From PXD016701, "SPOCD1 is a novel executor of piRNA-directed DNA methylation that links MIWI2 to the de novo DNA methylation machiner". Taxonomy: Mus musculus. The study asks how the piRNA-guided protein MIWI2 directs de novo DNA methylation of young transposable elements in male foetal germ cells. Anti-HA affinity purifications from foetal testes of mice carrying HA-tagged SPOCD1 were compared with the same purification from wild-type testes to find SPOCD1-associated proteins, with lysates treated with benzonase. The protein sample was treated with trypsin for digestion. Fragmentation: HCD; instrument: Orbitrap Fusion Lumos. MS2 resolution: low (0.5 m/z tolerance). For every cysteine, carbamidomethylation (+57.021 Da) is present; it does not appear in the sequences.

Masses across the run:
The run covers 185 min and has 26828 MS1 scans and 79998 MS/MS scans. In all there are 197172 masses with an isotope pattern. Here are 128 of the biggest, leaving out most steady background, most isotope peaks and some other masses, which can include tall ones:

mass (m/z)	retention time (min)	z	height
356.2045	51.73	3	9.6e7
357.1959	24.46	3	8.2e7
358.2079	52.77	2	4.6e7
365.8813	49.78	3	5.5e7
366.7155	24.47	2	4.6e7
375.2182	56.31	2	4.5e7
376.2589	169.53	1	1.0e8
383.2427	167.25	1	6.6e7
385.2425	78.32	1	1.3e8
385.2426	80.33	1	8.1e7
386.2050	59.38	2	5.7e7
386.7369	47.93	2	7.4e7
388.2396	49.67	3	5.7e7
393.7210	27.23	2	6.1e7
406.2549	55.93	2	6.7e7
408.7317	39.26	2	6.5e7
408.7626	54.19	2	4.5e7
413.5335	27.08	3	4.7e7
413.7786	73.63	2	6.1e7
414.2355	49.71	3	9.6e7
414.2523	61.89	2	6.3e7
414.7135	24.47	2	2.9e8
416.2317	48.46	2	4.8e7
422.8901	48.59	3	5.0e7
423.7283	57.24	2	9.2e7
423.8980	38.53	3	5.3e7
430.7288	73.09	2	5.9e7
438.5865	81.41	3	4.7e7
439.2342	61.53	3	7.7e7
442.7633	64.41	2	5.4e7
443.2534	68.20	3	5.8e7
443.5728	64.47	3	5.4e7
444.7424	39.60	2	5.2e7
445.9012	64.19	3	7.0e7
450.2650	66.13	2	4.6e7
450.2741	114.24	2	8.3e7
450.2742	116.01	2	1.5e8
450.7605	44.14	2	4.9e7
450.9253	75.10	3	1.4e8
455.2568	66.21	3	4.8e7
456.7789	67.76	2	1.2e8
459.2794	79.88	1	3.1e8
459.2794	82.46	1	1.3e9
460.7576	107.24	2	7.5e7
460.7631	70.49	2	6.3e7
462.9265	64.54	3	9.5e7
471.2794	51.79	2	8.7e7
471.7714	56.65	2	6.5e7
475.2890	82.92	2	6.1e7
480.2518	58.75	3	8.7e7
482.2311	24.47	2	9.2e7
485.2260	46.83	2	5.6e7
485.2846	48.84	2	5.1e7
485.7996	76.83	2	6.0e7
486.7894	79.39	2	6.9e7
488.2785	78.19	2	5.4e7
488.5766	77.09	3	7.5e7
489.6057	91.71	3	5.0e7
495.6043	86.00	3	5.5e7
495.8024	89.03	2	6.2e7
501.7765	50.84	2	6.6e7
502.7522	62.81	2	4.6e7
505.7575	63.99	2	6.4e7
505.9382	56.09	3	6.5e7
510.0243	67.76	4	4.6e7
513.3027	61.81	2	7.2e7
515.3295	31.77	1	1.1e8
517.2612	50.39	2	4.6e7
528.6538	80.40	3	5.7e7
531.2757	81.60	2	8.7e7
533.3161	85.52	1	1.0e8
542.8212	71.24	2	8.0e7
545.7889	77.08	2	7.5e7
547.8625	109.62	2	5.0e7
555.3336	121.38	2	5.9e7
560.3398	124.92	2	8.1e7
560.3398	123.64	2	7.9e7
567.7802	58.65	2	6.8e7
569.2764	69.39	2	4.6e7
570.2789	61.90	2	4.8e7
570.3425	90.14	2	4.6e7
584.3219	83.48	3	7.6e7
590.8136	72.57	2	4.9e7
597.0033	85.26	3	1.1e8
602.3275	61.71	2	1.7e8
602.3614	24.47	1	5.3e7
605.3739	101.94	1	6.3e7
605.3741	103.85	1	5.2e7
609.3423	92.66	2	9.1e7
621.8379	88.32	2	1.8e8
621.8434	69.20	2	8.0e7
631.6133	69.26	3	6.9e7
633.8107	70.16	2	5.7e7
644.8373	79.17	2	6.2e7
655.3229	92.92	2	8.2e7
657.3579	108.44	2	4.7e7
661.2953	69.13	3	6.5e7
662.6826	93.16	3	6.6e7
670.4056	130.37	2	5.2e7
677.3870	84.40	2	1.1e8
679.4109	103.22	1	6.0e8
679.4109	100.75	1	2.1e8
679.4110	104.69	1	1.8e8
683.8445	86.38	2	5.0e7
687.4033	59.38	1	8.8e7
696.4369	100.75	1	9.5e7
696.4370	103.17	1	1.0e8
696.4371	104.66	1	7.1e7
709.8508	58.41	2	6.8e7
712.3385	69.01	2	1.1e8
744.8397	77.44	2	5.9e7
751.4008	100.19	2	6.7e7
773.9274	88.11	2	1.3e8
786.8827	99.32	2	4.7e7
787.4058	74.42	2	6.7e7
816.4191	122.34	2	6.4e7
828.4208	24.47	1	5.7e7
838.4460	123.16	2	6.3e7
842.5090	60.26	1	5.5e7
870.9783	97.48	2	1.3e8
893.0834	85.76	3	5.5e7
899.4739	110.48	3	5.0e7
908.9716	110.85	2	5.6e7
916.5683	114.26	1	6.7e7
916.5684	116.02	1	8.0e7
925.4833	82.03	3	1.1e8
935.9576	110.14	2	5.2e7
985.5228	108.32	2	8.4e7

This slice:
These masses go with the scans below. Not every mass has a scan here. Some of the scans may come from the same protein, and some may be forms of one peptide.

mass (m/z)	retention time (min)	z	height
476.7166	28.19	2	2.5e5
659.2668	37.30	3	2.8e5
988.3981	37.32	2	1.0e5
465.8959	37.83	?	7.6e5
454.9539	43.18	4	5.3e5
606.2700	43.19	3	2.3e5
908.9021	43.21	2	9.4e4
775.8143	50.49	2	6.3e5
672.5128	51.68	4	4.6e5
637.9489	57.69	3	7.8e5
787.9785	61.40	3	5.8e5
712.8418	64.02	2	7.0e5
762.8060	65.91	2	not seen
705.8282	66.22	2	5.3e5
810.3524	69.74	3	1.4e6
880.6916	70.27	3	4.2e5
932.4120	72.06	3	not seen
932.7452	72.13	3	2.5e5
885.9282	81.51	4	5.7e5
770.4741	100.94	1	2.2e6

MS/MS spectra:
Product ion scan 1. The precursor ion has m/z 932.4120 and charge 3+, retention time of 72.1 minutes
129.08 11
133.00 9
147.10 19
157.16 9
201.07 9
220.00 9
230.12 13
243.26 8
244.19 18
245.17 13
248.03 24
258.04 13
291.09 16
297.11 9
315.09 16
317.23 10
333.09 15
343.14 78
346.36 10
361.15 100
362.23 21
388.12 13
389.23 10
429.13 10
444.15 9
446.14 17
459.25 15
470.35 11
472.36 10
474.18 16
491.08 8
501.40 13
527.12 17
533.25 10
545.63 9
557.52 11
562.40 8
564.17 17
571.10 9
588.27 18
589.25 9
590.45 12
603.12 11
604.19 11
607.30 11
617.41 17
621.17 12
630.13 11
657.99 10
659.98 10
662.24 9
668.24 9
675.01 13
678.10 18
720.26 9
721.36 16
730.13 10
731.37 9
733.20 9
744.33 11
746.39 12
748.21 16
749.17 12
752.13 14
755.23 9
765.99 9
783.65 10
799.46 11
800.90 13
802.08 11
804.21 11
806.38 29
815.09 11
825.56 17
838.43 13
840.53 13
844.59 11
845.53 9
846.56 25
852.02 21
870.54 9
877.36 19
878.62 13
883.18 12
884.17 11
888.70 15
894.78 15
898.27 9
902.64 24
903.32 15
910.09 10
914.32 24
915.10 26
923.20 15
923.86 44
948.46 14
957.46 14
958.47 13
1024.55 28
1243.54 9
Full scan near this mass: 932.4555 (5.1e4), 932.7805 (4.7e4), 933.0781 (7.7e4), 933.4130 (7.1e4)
Assignments:
147.10: y1 +K
244.19: y2 +P
564.17: y4 +CC
903.32: y8
721.36: y13++
852.02: y15++ +TC
902.64: y16++ +T
248.03: b2 +CS
361.15: b3 +L
474.18: b4 +I
588.27: b5 +N
748.21: b6 +C
129.08: y1-H2O
343.14: b3-H2O
133.00: a1
362.23: b3 isotope
589.25: b5 isotope
Best match: CSLINCPFTTCAKPQNGPGQCCPK (0.98)

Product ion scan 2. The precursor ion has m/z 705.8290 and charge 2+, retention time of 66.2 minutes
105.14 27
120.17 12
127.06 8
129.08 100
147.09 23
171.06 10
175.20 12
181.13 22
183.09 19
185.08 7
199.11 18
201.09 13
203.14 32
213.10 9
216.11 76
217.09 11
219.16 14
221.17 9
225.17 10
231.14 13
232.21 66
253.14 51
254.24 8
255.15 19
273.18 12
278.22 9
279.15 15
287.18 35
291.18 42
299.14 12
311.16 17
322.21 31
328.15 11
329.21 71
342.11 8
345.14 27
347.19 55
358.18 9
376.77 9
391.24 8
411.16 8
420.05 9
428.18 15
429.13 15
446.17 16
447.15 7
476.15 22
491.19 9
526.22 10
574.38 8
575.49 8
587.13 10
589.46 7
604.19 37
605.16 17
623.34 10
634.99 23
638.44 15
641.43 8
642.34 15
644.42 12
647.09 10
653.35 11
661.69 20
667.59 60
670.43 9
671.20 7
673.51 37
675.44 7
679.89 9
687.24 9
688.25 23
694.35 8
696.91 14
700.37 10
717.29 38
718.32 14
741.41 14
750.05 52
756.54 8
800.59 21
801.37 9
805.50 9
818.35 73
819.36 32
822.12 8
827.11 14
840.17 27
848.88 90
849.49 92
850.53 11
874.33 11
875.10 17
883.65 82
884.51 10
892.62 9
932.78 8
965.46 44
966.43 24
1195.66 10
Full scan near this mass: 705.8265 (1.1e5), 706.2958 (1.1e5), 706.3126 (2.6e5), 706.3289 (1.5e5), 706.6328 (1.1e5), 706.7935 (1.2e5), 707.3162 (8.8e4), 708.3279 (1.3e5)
Assignments:
175.20: y1 +R
232.21: y2 +G
347.19: y3 +N[Deamidated]
476.15: y4 +E
604.19: y5 +Q
717.29: y6 +L
818.35: y7 +T
965.46: y8 +F
1195.66: y10 +ET
216.11: b2 +SQ
345.14: b3 +E
446.17: b4 +T
694.35: b6 +FT
329.21: y3-H2O
700.37: y6-NH3
589.46: y10-H2O++
199.11: b2-NH3
328.15: b3-NH3
428.18: b4-H2O
429.13: b4-NH3
696.91: parent-H2O++
120.17: immonium F
605.16: y5 isotope
718.32: y6 isotope
819.36: y7 isotope
966.43: y8 isotope
Best match: SQETFTLQEN[Deamidated]GR (0.99)

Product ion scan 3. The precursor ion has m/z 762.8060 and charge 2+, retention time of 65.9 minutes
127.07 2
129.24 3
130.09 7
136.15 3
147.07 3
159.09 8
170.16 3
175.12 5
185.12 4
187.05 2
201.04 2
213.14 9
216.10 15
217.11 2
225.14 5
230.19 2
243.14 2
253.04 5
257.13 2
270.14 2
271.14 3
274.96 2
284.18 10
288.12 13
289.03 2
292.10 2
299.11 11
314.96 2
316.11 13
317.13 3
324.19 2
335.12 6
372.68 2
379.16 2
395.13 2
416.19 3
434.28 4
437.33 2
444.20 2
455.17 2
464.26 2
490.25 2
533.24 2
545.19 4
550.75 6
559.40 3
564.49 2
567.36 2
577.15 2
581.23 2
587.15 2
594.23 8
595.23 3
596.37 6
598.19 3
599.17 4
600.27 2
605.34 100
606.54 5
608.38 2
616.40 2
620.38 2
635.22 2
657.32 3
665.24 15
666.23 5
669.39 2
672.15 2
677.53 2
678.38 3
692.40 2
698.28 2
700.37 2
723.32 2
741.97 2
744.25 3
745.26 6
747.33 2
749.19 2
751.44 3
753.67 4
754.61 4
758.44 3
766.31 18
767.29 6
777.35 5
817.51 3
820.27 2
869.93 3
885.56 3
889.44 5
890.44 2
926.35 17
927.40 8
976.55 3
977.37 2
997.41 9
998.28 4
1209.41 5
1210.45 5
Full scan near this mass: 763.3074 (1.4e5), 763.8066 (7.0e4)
Assignments:
175.12: y1 +R
335.12: y2 +C
434.28: y3 +V
594.23: y4 +C
665.24: y5 +A
766.31: y6 +T
926.35: y7 +C
997.41: y8 +A
1209.41: y10 +PD
605.34: y10++
316.11: b2 +WE
599.17: b5 +PDA
416.19: y3-H2O
577.15: y4-NH3
299.11: b2-NH3
395.13: b3-H2O
581.23: b5-H2O
288.12: a2
595.23: y4 isotope
666.23: y5 isotope
767.29: y6 isotope
927.40: y7 isotope
998.28: y8 isotope
1210.45: y10 isotope
Best match: WEPDACTACVCR (0.99)

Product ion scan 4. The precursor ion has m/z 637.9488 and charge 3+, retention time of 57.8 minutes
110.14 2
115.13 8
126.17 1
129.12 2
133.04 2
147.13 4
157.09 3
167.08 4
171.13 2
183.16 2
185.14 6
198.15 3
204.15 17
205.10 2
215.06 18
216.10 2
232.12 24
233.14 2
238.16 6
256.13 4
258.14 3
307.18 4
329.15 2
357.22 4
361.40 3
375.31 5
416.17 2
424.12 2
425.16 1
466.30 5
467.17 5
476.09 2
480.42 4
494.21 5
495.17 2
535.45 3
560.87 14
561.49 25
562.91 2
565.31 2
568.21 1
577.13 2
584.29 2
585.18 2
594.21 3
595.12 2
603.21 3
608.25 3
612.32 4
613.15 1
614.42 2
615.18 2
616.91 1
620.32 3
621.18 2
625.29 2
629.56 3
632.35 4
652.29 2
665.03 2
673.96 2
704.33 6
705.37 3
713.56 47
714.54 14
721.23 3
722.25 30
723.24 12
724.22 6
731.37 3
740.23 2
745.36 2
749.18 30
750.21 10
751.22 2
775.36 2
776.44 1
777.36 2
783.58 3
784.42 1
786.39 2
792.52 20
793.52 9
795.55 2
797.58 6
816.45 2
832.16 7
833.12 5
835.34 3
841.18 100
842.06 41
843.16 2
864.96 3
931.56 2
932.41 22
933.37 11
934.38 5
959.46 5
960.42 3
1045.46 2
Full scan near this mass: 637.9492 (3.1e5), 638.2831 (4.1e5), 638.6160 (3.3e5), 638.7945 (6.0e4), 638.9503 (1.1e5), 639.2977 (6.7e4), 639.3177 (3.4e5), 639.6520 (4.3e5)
Assignments:
147.13: y1 +K
307.18: y2 +C
722.25: y6
835.34: y7 +L
932.41: y8 +P
535.45: y9++ +H
665.03: y11++ +CV
713.56: y12++ +P
749.18: y13++ +A
792.52: y14++ +S
841.18: y15++ +P
560.87: y15+++
232.12: b2 +AC
584.29: b6
129.12: y1-H2O
215.06: b2-NH3
204.15: a2
933.37: y8 isotope
Best match: ACPSAPCVHPLPGTCCK (0.99)

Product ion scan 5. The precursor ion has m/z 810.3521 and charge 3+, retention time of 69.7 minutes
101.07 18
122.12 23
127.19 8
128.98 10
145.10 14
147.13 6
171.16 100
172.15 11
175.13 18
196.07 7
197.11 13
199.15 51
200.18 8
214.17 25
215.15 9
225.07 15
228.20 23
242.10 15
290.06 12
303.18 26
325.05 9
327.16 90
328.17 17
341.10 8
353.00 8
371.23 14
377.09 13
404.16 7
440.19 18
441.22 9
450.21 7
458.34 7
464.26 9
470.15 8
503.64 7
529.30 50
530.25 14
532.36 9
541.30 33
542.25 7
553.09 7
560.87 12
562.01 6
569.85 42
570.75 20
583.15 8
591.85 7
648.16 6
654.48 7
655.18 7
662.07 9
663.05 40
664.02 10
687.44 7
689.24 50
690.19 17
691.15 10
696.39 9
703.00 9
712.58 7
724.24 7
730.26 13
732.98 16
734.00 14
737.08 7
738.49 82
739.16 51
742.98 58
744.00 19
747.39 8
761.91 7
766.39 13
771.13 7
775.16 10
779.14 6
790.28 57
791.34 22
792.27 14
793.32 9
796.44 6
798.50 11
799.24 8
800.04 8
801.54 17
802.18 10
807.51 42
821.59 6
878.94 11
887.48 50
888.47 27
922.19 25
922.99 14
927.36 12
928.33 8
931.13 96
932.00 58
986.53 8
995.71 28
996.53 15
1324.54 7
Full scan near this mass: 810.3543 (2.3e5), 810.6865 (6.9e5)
Assignments:
175.13: y1 +R
303.18: y3 +GA
529.30: y5 +PE
689.24: y6 +C
790.28: y7 +T
927.36: y8 +H
541.30: y10++ +PG
569.85: y11++ +G
1324.54: y12 +W
663.05: y12++
742.98: y13++ +C
807.51: y14++ +E
887.48: y15++ +C
931.13: y16++ +S
995.71: y17++ +E
199.15: b2 +VV
327.16: b3 +Q
440.19: b4 +L
228.20: y2-H2O
532.36: y10-H2O++
560.87: y11-H2O++
986.53: y17-H2O++
171.16: a2
798.50: y14-H2O++ or b7-H2O
530.25: y5 isotope
690.19: y6 isotope
791.34: y7 isotope
928.33: y8 isotope
Best match: VVQLESCECWGPGHTCPEGAR (0.99)

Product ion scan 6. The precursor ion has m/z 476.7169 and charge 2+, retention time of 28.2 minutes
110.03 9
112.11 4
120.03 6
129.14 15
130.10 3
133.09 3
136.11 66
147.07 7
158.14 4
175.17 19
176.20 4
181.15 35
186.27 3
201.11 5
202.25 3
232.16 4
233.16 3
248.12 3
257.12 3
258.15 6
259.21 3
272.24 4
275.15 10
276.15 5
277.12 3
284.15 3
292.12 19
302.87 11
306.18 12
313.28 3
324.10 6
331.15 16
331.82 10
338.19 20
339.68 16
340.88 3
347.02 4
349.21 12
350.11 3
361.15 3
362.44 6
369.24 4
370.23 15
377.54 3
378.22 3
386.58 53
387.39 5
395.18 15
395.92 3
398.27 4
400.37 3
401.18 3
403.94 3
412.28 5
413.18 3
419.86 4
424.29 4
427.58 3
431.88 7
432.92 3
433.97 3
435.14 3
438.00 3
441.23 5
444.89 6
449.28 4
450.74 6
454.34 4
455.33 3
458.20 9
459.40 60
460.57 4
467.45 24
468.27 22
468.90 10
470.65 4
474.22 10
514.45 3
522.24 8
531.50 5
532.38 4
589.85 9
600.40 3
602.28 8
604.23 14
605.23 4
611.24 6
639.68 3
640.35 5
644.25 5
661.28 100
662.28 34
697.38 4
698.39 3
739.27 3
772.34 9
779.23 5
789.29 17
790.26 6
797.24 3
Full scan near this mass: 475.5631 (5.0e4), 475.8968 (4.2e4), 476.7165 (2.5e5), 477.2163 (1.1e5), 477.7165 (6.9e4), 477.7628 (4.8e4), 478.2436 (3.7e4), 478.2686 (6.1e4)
Assignments:
175.17: y1 +R
338.19: y2 +Y
604.23: y4 +HE
302.87: y4++
661.28: y5 +G
789.29: y6 +Q
395.18: y6++
292.12: b2 +YQ
349.21: b3 +G
772.34: y6-NH3
275.15: b2-NH3
458.20: a4
331.15: b3-H2O or y5++
110.03: immonium H
350.11: b3 isotope
605.23: y4 isotope
662.28: y5 isotope
790.26: y6 isotope
Best match: YQGHEYR (0.99)

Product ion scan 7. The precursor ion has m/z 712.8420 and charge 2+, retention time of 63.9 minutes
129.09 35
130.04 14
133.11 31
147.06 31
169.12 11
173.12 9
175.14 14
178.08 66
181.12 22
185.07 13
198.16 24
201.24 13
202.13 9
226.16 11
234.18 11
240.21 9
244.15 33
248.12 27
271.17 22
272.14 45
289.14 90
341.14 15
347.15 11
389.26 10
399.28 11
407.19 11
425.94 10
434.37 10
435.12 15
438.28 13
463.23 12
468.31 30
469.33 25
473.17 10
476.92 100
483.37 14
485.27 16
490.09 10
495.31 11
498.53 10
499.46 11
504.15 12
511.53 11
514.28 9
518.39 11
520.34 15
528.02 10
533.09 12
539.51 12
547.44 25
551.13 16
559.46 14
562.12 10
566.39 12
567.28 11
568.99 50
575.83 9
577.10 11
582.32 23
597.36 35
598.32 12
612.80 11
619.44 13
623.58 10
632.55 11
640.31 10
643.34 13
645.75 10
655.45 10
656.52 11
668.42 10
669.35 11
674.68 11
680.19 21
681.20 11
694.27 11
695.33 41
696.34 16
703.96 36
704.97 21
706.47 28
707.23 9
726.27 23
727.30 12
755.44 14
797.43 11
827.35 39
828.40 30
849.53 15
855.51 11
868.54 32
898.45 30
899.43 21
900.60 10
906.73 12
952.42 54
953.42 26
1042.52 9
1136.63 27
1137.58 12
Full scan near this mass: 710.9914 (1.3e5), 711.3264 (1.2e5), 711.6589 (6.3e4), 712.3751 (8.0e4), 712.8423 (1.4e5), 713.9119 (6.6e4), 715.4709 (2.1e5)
Assignments:
175.14: y1 +R
272.14: y2 +P
468.31: y4 +PV
582.32: y5 +N
695.33: y6 +L
855.51: y7 +C
952.42: y8 +P
476.92: y8++
520.34: y9++ +S
1136.63: y10 +P
568.99: y10++
289.14: b2 +CQ
473.17: b4 +PS
271.17: b2-H2O
133.11: a1
703.96: parent-H2O++
696.34: y6 isotope
953.42: y8 isotope
1137.58: y10 isotope
Best match: CQPSPCLNPVPR (0.99)

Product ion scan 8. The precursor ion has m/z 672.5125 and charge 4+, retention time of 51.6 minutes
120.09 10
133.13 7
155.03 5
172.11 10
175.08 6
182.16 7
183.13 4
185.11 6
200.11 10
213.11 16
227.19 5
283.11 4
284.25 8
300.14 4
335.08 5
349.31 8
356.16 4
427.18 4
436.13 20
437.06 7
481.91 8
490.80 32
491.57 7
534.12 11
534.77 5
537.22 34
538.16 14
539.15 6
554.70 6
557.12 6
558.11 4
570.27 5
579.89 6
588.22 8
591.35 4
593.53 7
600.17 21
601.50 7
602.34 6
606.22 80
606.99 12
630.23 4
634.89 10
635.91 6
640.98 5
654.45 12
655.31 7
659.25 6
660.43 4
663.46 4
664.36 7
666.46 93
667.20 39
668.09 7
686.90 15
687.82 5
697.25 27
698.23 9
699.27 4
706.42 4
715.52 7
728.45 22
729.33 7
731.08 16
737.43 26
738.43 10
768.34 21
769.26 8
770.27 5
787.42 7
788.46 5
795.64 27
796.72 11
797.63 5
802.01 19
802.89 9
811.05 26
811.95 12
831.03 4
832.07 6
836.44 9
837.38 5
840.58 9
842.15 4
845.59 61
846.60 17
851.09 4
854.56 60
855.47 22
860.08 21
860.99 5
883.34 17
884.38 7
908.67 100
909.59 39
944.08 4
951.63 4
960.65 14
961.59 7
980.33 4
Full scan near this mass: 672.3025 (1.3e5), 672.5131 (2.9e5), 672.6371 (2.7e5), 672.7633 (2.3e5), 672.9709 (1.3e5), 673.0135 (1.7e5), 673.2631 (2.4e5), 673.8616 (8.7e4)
Assignments:
175.08: y1 +R
335.08: y2 +C
436.13: y3 +T
537.22: y4 +T
697.25: y5 +C
768.34: y6 +A
883.34: y7 +D
980.33: y8 +P
490.80: y8++
557.12: b5
686.90: b13++
737.43: b14++ +T
854.56: b16++ +FS
960.65: b18++ +PD
200.11: b2-H2O
728.45: b14-H2O++
802.01: b15-H2O++
845.59: b16-H2O++
811.05: b15++ or y14-H2O++
120.09: immonium F
437.06: y3 isotope
538.16: y4 isotope
698.23: y5 isotope
769.26: y6 isotope
884.38: y7 isotope
Best match: GCSHN[Deamidated]GQSYGHGETFSPDACTTCR (0.90)

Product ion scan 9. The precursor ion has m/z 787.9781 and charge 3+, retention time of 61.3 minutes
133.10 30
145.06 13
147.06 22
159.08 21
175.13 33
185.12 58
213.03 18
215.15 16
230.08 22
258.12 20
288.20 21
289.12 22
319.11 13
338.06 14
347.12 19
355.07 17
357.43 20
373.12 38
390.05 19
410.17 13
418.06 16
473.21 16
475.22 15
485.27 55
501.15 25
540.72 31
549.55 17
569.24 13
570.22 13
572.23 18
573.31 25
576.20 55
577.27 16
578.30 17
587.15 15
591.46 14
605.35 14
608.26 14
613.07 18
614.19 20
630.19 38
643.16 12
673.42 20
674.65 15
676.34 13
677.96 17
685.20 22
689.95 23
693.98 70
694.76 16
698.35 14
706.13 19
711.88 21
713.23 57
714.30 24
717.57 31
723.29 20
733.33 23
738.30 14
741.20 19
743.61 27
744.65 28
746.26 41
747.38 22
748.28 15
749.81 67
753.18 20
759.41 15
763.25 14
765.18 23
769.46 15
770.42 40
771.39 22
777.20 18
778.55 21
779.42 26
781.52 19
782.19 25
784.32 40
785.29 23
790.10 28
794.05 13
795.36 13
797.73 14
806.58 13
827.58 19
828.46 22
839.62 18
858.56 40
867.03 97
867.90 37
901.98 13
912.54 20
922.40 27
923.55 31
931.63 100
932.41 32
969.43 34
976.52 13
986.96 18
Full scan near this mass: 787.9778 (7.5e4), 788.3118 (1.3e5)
Assignments:
175.13: y1 +R
288.20: y2 +L
576.20: y4 +CQ
713.23: y5 +H
784.32: y6 +A
912.54: y7 +Q
969.43: y8 +G
485.27: y8++
693.98: y11++ +CQE
867.03: y13++ +CW
931.63: y14++ +E
717.57: y16+++ +CQ
749.81: y17+++ +P
213.03: b2 +DP
373.12: b3 +C
501.15: b4 +Q
630.19: b5 +E
355.07: b3-H2O
185.12: a2
159.08: immonium W
577.27: y4 isotope
714.30: y5 isotope
785.29: y6 isotope
Best match: DPCQECWCQEGQAHCQLR (0.99)

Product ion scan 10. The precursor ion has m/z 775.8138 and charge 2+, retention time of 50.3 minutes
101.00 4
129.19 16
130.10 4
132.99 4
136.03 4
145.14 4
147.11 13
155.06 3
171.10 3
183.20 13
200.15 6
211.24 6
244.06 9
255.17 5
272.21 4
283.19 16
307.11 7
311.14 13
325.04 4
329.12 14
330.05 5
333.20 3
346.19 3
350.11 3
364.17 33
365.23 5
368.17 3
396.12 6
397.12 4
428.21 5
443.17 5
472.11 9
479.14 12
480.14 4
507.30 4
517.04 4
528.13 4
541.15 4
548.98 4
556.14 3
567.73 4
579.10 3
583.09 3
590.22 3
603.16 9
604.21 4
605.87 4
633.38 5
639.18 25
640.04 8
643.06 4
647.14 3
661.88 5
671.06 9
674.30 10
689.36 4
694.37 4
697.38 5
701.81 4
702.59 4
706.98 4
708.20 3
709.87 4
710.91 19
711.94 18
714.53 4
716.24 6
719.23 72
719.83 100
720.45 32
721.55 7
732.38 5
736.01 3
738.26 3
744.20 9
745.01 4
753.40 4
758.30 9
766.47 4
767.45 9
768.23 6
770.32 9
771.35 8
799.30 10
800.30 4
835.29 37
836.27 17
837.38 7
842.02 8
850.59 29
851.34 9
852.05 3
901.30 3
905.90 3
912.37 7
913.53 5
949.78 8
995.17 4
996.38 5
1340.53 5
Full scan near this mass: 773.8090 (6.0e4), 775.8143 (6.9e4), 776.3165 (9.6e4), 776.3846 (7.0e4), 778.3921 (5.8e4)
Assignments:
147.11: y1 +K
307.11: y2 +C
364.17: y3 +G
479.14: y4 +D
639.18: y5 +C
738.26: y6 +V
835.29: y7 +P
1340.53: y11
671.06: y11++
719.23: y12++ +P
211.24: b2 +IP
396.12: b4 +GQ
556.14: b5 +C
716.24: b6 +C
912.37: b8 +PV
346.19: y3-H2O
183.20: a2
368.17: a4
528.13: a5
365.23: y3 isotope
480.14: y4 isotope
640.04: y5 isotope
836.27: y7 isotope
913.53: b8 isotope
Best match: IPGQCCPVCDGCK (0.99)

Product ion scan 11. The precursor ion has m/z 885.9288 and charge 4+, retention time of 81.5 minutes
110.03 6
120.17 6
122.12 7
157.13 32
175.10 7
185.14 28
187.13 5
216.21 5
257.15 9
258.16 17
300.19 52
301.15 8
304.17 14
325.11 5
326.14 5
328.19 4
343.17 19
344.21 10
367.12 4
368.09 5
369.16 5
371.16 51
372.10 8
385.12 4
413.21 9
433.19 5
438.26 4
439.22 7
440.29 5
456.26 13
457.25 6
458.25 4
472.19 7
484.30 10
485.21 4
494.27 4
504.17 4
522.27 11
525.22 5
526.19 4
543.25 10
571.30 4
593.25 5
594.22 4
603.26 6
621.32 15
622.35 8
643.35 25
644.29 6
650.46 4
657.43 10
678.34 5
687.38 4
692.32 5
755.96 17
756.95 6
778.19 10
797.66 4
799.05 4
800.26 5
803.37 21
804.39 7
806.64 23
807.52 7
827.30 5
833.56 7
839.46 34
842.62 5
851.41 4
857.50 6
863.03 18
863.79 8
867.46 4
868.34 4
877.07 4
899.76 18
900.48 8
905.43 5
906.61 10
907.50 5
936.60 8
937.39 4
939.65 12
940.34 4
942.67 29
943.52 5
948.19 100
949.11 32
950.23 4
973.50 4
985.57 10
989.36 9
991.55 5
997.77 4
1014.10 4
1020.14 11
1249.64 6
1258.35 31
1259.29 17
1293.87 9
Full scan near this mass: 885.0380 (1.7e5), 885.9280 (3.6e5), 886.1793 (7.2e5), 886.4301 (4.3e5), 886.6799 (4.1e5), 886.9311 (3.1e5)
Assignments:
175.10: y1 +R
304.17: y2 +E
433.19: y3 +E
643.35: y5 +PL
803.37: y6 +C
989.36: y7 +W
755.96: y11++
1258.35: y21++
839.46: y21+++
1293.87: y22++ +A
863.03: y22+++
1020.14: y26+++
185.14: b2 +LA
300.19: b3 +D
371.16: b4 +A
484.30: b5 +I
571.30: b6 +S
343.17: a4
456.26: a5
157.13: a2 or y1-H2O
806.64: y12++ or y20+++
948.19: y15++ or y24+++
110.03: immonium H
372.10: b4 isotope
485.21: b5 isotope
644.29: y5 isotope
804.39: y6 isotope
Best match: LADAISQQQAPSHSLVPGETHQQQWCPLEER (0.99)

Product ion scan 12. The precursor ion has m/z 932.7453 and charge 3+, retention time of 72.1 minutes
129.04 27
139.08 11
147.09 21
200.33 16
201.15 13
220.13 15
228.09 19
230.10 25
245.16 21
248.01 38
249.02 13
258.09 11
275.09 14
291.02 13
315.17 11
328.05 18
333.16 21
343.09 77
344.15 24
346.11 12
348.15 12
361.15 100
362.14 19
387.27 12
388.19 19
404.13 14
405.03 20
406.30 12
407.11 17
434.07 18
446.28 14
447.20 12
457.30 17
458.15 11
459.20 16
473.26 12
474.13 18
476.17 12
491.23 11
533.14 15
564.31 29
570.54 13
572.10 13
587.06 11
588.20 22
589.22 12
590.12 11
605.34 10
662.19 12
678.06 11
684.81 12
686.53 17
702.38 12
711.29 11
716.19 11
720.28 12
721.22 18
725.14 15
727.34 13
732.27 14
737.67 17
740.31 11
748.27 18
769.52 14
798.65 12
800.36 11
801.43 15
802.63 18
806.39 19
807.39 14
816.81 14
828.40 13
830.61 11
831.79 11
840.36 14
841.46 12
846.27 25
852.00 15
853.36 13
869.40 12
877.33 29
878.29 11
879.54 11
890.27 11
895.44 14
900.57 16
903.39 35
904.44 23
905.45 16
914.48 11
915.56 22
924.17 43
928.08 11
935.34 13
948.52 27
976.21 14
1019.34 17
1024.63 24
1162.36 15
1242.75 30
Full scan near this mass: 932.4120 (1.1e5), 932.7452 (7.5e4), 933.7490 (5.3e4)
Assignments:
147.09: y1 +K
404.13: y3 +CP
564.31: y4 +C
846.27: y7 +PGQ
903.39: y8 +G
801.43: y14++
852.00: y15++ +T
976.21: y17++ +FT
248.01: b2 +CS
361.15: b3 +L
474.13: b4 +I
588.20: b5 +N
748.27: b6 +C
343.09: b3-H2O
220.13: a2
333.16: a3
828.40: b7-NH3 or y7-H2O
362.14: b3 isotope
904.44: y8 isotope
Best match: CSLINCPFTTCAKPQNGPGQCCPK as its M+1 isotope (0.99)

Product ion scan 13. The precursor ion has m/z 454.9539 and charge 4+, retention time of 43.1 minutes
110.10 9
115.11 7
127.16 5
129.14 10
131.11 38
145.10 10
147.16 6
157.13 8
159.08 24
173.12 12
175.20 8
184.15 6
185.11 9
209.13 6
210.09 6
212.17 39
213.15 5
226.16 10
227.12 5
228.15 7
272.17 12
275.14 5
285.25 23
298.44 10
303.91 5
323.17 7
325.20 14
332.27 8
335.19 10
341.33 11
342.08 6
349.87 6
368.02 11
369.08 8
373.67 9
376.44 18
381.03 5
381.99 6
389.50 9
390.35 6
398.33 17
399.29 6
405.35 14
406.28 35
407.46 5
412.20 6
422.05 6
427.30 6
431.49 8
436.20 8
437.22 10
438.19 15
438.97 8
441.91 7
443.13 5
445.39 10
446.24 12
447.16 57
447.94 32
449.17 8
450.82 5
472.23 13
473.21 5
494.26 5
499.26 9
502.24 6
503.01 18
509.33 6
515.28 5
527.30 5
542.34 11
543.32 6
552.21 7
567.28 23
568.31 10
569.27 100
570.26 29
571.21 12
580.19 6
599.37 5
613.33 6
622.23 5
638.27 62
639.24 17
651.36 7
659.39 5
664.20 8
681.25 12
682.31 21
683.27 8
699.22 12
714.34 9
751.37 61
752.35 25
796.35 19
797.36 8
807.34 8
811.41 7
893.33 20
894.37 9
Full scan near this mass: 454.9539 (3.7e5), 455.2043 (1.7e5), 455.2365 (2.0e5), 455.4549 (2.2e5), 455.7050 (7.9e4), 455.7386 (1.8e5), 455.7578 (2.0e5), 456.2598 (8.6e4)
Assignments:
175.20: y1 +R
335.19: y2 +C
472.23: y3 +H
569.27: y4 +P
285.25: y4++
682.31: y5 +L
893.33: y7 +PN
447.16: y7++
173.12: b2 +DG
699.22: b7
157.13: y1-H2O
552.21: y4-NH3
681.25: b7-H2O
145.10: a2
796.35: y6 or b8
110.10: immonium H
473.21: y3 isotope
570.26: y4 isotope
683.27: y5 isotope
894.37: y7 isotope
Best match: DGTAHCGPQPNLPHCR (0.99)

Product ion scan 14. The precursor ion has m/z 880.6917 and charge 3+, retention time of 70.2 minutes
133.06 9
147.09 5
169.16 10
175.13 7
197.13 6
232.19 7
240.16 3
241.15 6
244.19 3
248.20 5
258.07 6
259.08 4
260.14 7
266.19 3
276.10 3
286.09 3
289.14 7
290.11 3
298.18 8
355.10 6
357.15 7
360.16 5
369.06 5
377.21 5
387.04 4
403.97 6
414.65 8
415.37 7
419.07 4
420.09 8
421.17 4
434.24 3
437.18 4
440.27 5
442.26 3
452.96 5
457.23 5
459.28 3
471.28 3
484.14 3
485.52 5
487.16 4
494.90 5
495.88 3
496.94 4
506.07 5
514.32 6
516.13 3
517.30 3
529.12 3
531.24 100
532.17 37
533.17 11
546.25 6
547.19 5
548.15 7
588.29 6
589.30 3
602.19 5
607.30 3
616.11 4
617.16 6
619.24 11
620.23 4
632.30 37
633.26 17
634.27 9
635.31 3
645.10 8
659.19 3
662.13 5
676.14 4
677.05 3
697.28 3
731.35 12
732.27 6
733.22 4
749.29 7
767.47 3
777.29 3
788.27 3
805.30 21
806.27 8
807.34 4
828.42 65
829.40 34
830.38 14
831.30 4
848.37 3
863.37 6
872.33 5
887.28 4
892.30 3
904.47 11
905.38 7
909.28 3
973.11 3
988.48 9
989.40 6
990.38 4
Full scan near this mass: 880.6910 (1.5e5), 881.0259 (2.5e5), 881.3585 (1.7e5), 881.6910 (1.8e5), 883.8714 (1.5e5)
Assignments:
175.13: y1 +R
434.24: y3 +CV
531.24: y4 +P
632.30: y5 +T
731.35: y6 +V
828.42: y7 +P
988.48: y8 +C
260.14: b2 +CV
420.09: b3 +C
548.15: b4 +Q
619.24: b5 +A
805.30: b7 +GE
904.47: b8 +V
133.06: a1
532.17: y4 isotope
620.23: b5 isotope
633.26: y5 isotope
732.27: y6 isotope
806.27: b7 isotope
829.40: y7 isotope
905.38: b8 isotope
989.40: y8 isotope
Best match: CVCQAGEVSCEEQDCPVTPCVR (0.99)

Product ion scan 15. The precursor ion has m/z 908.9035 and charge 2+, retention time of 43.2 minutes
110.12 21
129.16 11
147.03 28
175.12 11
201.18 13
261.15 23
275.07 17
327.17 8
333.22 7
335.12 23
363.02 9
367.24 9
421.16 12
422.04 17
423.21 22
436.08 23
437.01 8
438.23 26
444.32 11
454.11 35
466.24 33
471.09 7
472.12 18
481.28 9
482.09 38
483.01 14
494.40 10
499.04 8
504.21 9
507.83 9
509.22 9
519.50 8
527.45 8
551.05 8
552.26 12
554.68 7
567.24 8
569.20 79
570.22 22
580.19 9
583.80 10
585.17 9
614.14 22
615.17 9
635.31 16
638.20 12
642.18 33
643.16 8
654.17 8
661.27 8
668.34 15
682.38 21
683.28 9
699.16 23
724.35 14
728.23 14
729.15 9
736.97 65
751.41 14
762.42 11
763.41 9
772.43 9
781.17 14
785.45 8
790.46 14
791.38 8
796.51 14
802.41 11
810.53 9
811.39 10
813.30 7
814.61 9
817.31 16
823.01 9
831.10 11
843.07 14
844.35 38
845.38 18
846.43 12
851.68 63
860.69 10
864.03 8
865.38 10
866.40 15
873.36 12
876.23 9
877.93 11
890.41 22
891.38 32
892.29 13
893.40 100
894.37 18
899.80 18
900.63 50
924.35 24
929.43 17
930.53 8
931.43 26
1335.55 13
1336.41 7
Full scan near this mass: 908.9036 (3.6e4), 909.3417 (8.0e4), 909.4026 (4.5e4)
Same neutral mass as scan 13, at another charge and at about the same time. The peaks in common include scan 13's b7, y1, y2, y3, y4, y5 and y7.
Assignments:
175.12: y1 +R
335.12: y2 +C
472.12: y3 +H
569.20: y4 +P
682.38: y5 +L
893.40: y7 +PN
1335.55: y11
668.34: y11++
736.97: y12++ +H
772.43: y13++ +A
823.01: y14++ +T
851.68: y15++ +G
482.09: b5
642.18: b6 +C
699.16: b7 +G
924.35: b9 +PQ
327.17: b4-H2O
614.14: a6
454.11: y3-H2O or a5
899.80: parent-H2O++
110.12: immonium H
483.01: b5 isotope
570.22: y4 isotope
643.16: b6 isotope
683.28: y5 isotope
894.37: y7 isotope
1336.41: y11 isotope
Best match: DGTAHCGPQPNLPHCR (0.99)

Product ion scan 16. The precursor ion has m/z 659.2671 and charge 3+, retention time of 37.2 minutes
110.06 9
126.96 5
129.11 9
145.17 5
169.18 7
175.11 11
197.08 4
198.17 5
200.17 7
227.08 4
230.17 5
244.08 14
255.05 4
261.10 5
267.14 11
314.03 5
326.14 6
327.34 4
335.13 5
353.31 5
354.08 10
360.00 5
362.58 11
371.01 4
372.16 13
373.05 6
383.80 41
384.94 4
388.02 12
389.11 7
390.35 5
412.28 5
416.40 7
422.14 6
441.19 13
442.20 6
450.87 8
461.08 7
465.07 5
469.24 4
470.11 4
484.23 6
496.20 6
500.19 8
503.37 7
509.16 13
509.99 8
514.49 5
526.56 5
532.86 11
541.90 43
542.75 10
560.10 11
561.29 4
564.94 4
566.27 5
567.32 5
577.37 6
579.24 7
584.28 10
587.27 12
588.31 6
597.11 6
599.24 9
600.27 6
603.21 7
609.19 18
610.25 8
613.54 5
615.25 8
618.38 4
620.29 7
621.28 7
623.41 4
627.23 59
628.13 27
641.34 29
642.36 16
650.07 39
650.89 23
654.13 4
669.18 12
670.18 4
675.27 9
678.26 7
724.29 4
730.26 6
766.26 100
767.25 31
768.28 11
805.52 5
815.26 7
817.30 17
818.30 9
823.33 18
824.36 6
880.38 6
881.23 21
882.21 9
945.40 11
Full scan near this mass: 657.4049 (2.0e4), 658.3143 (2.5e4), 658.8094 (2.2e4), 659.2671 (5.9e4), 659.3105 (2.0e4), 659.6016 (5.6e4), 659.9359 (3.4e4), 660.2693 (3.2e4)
Assignments:
175.11: y1 +R
335.13: y2 +C
422.14: y3 +S
509.16: y4 +S
669.18: y5 +C
766.26: y6 +P
383.80: y6++
881.23: y7 +D
675.27: y12++
267.14: b2 +EH
354.08: b3 +S
441.19: b4 +S
627.23: b6 +GE
724.29: b7 +P
362.58: b7++
823.33: b8 +V
880.38: b9 +G
484.23: b10++ +S
609.19: b6-H2O
326.14: a3
599.24: a6
110.06: immonium H
610.25: b6-H2O isotope
628.13: b6 isotope
670.18: y5 isotope
767.25: y6 isotope
824.36: b8 isotope
882.21: y7 isotope
Best match: EHSSGEPVGSQDPCSSCR (0.99)

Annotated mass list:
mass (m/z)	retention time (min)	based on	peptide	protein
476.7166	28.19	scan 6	YQGHEYR	Kcp
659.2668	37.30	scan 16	EHSSGEPVGSQDPCSSCR	Kcp
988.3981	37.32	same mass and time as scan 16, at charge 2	EHSSGEPVGSQDPCSSCR	Kcp
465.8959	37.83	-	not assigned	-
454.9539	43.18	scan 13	DGTAHCGPQPNLPHCR	Kcp
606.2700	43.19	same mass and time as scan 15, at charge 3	DGTAHCGPQPNLPHCR	Kcp
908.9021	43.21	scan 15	DGTAHCGPQPNLPHCR	Kcp
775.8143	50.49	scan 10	IPGQCCPVCDGCK	Kcp
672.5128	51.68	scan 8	GCSHN[Deamidated]GQSYGHGETFSPDACTTCR	Kcp
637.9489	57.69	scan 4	ACPSAPCVHPLPGTCCK	Kcp
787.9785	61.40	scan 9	DPCQECWCQEGQAHCQLR	Kcp
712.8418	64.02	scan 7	CQPSPCLNPVPR	Kcp
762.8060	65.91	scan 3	WEPDACTACVCR	Kcp
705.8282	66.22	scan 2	SQETFTLQEN[Deamidated]GR	Kcp
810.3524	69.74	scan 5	VVQLESCECWGPGHTCPEGAR	Kcp
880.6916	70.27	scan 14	CVCQAGEVSCEEQDCPVTPCVR	Kcp
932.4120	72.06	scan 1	CSLINCPFTTCAKPQNGPGQCCPK	Kcp
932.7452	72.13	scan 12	CSLINCPFTTCAKPQNGPGQCCPK as its M+1 isotope	Kcp
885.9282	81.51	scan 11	LADAISQQQAPSHSLVPGETHQQQWCPLEER	Kcp
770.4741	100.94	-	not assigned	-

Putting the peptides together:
- Scans 1, 2, 3, 4, 5, 6, 7, 8, 9, 10, 11, 12, 13, 14, 15 and 16: 14 peptides of Kielin/chordin-like protein (Kcp, Q3U492). These scans cover residues 34-64, 86-158, 231-242, 320-337, 361-392, 396-417, 519-542 and 564-598 of its 1550 residues.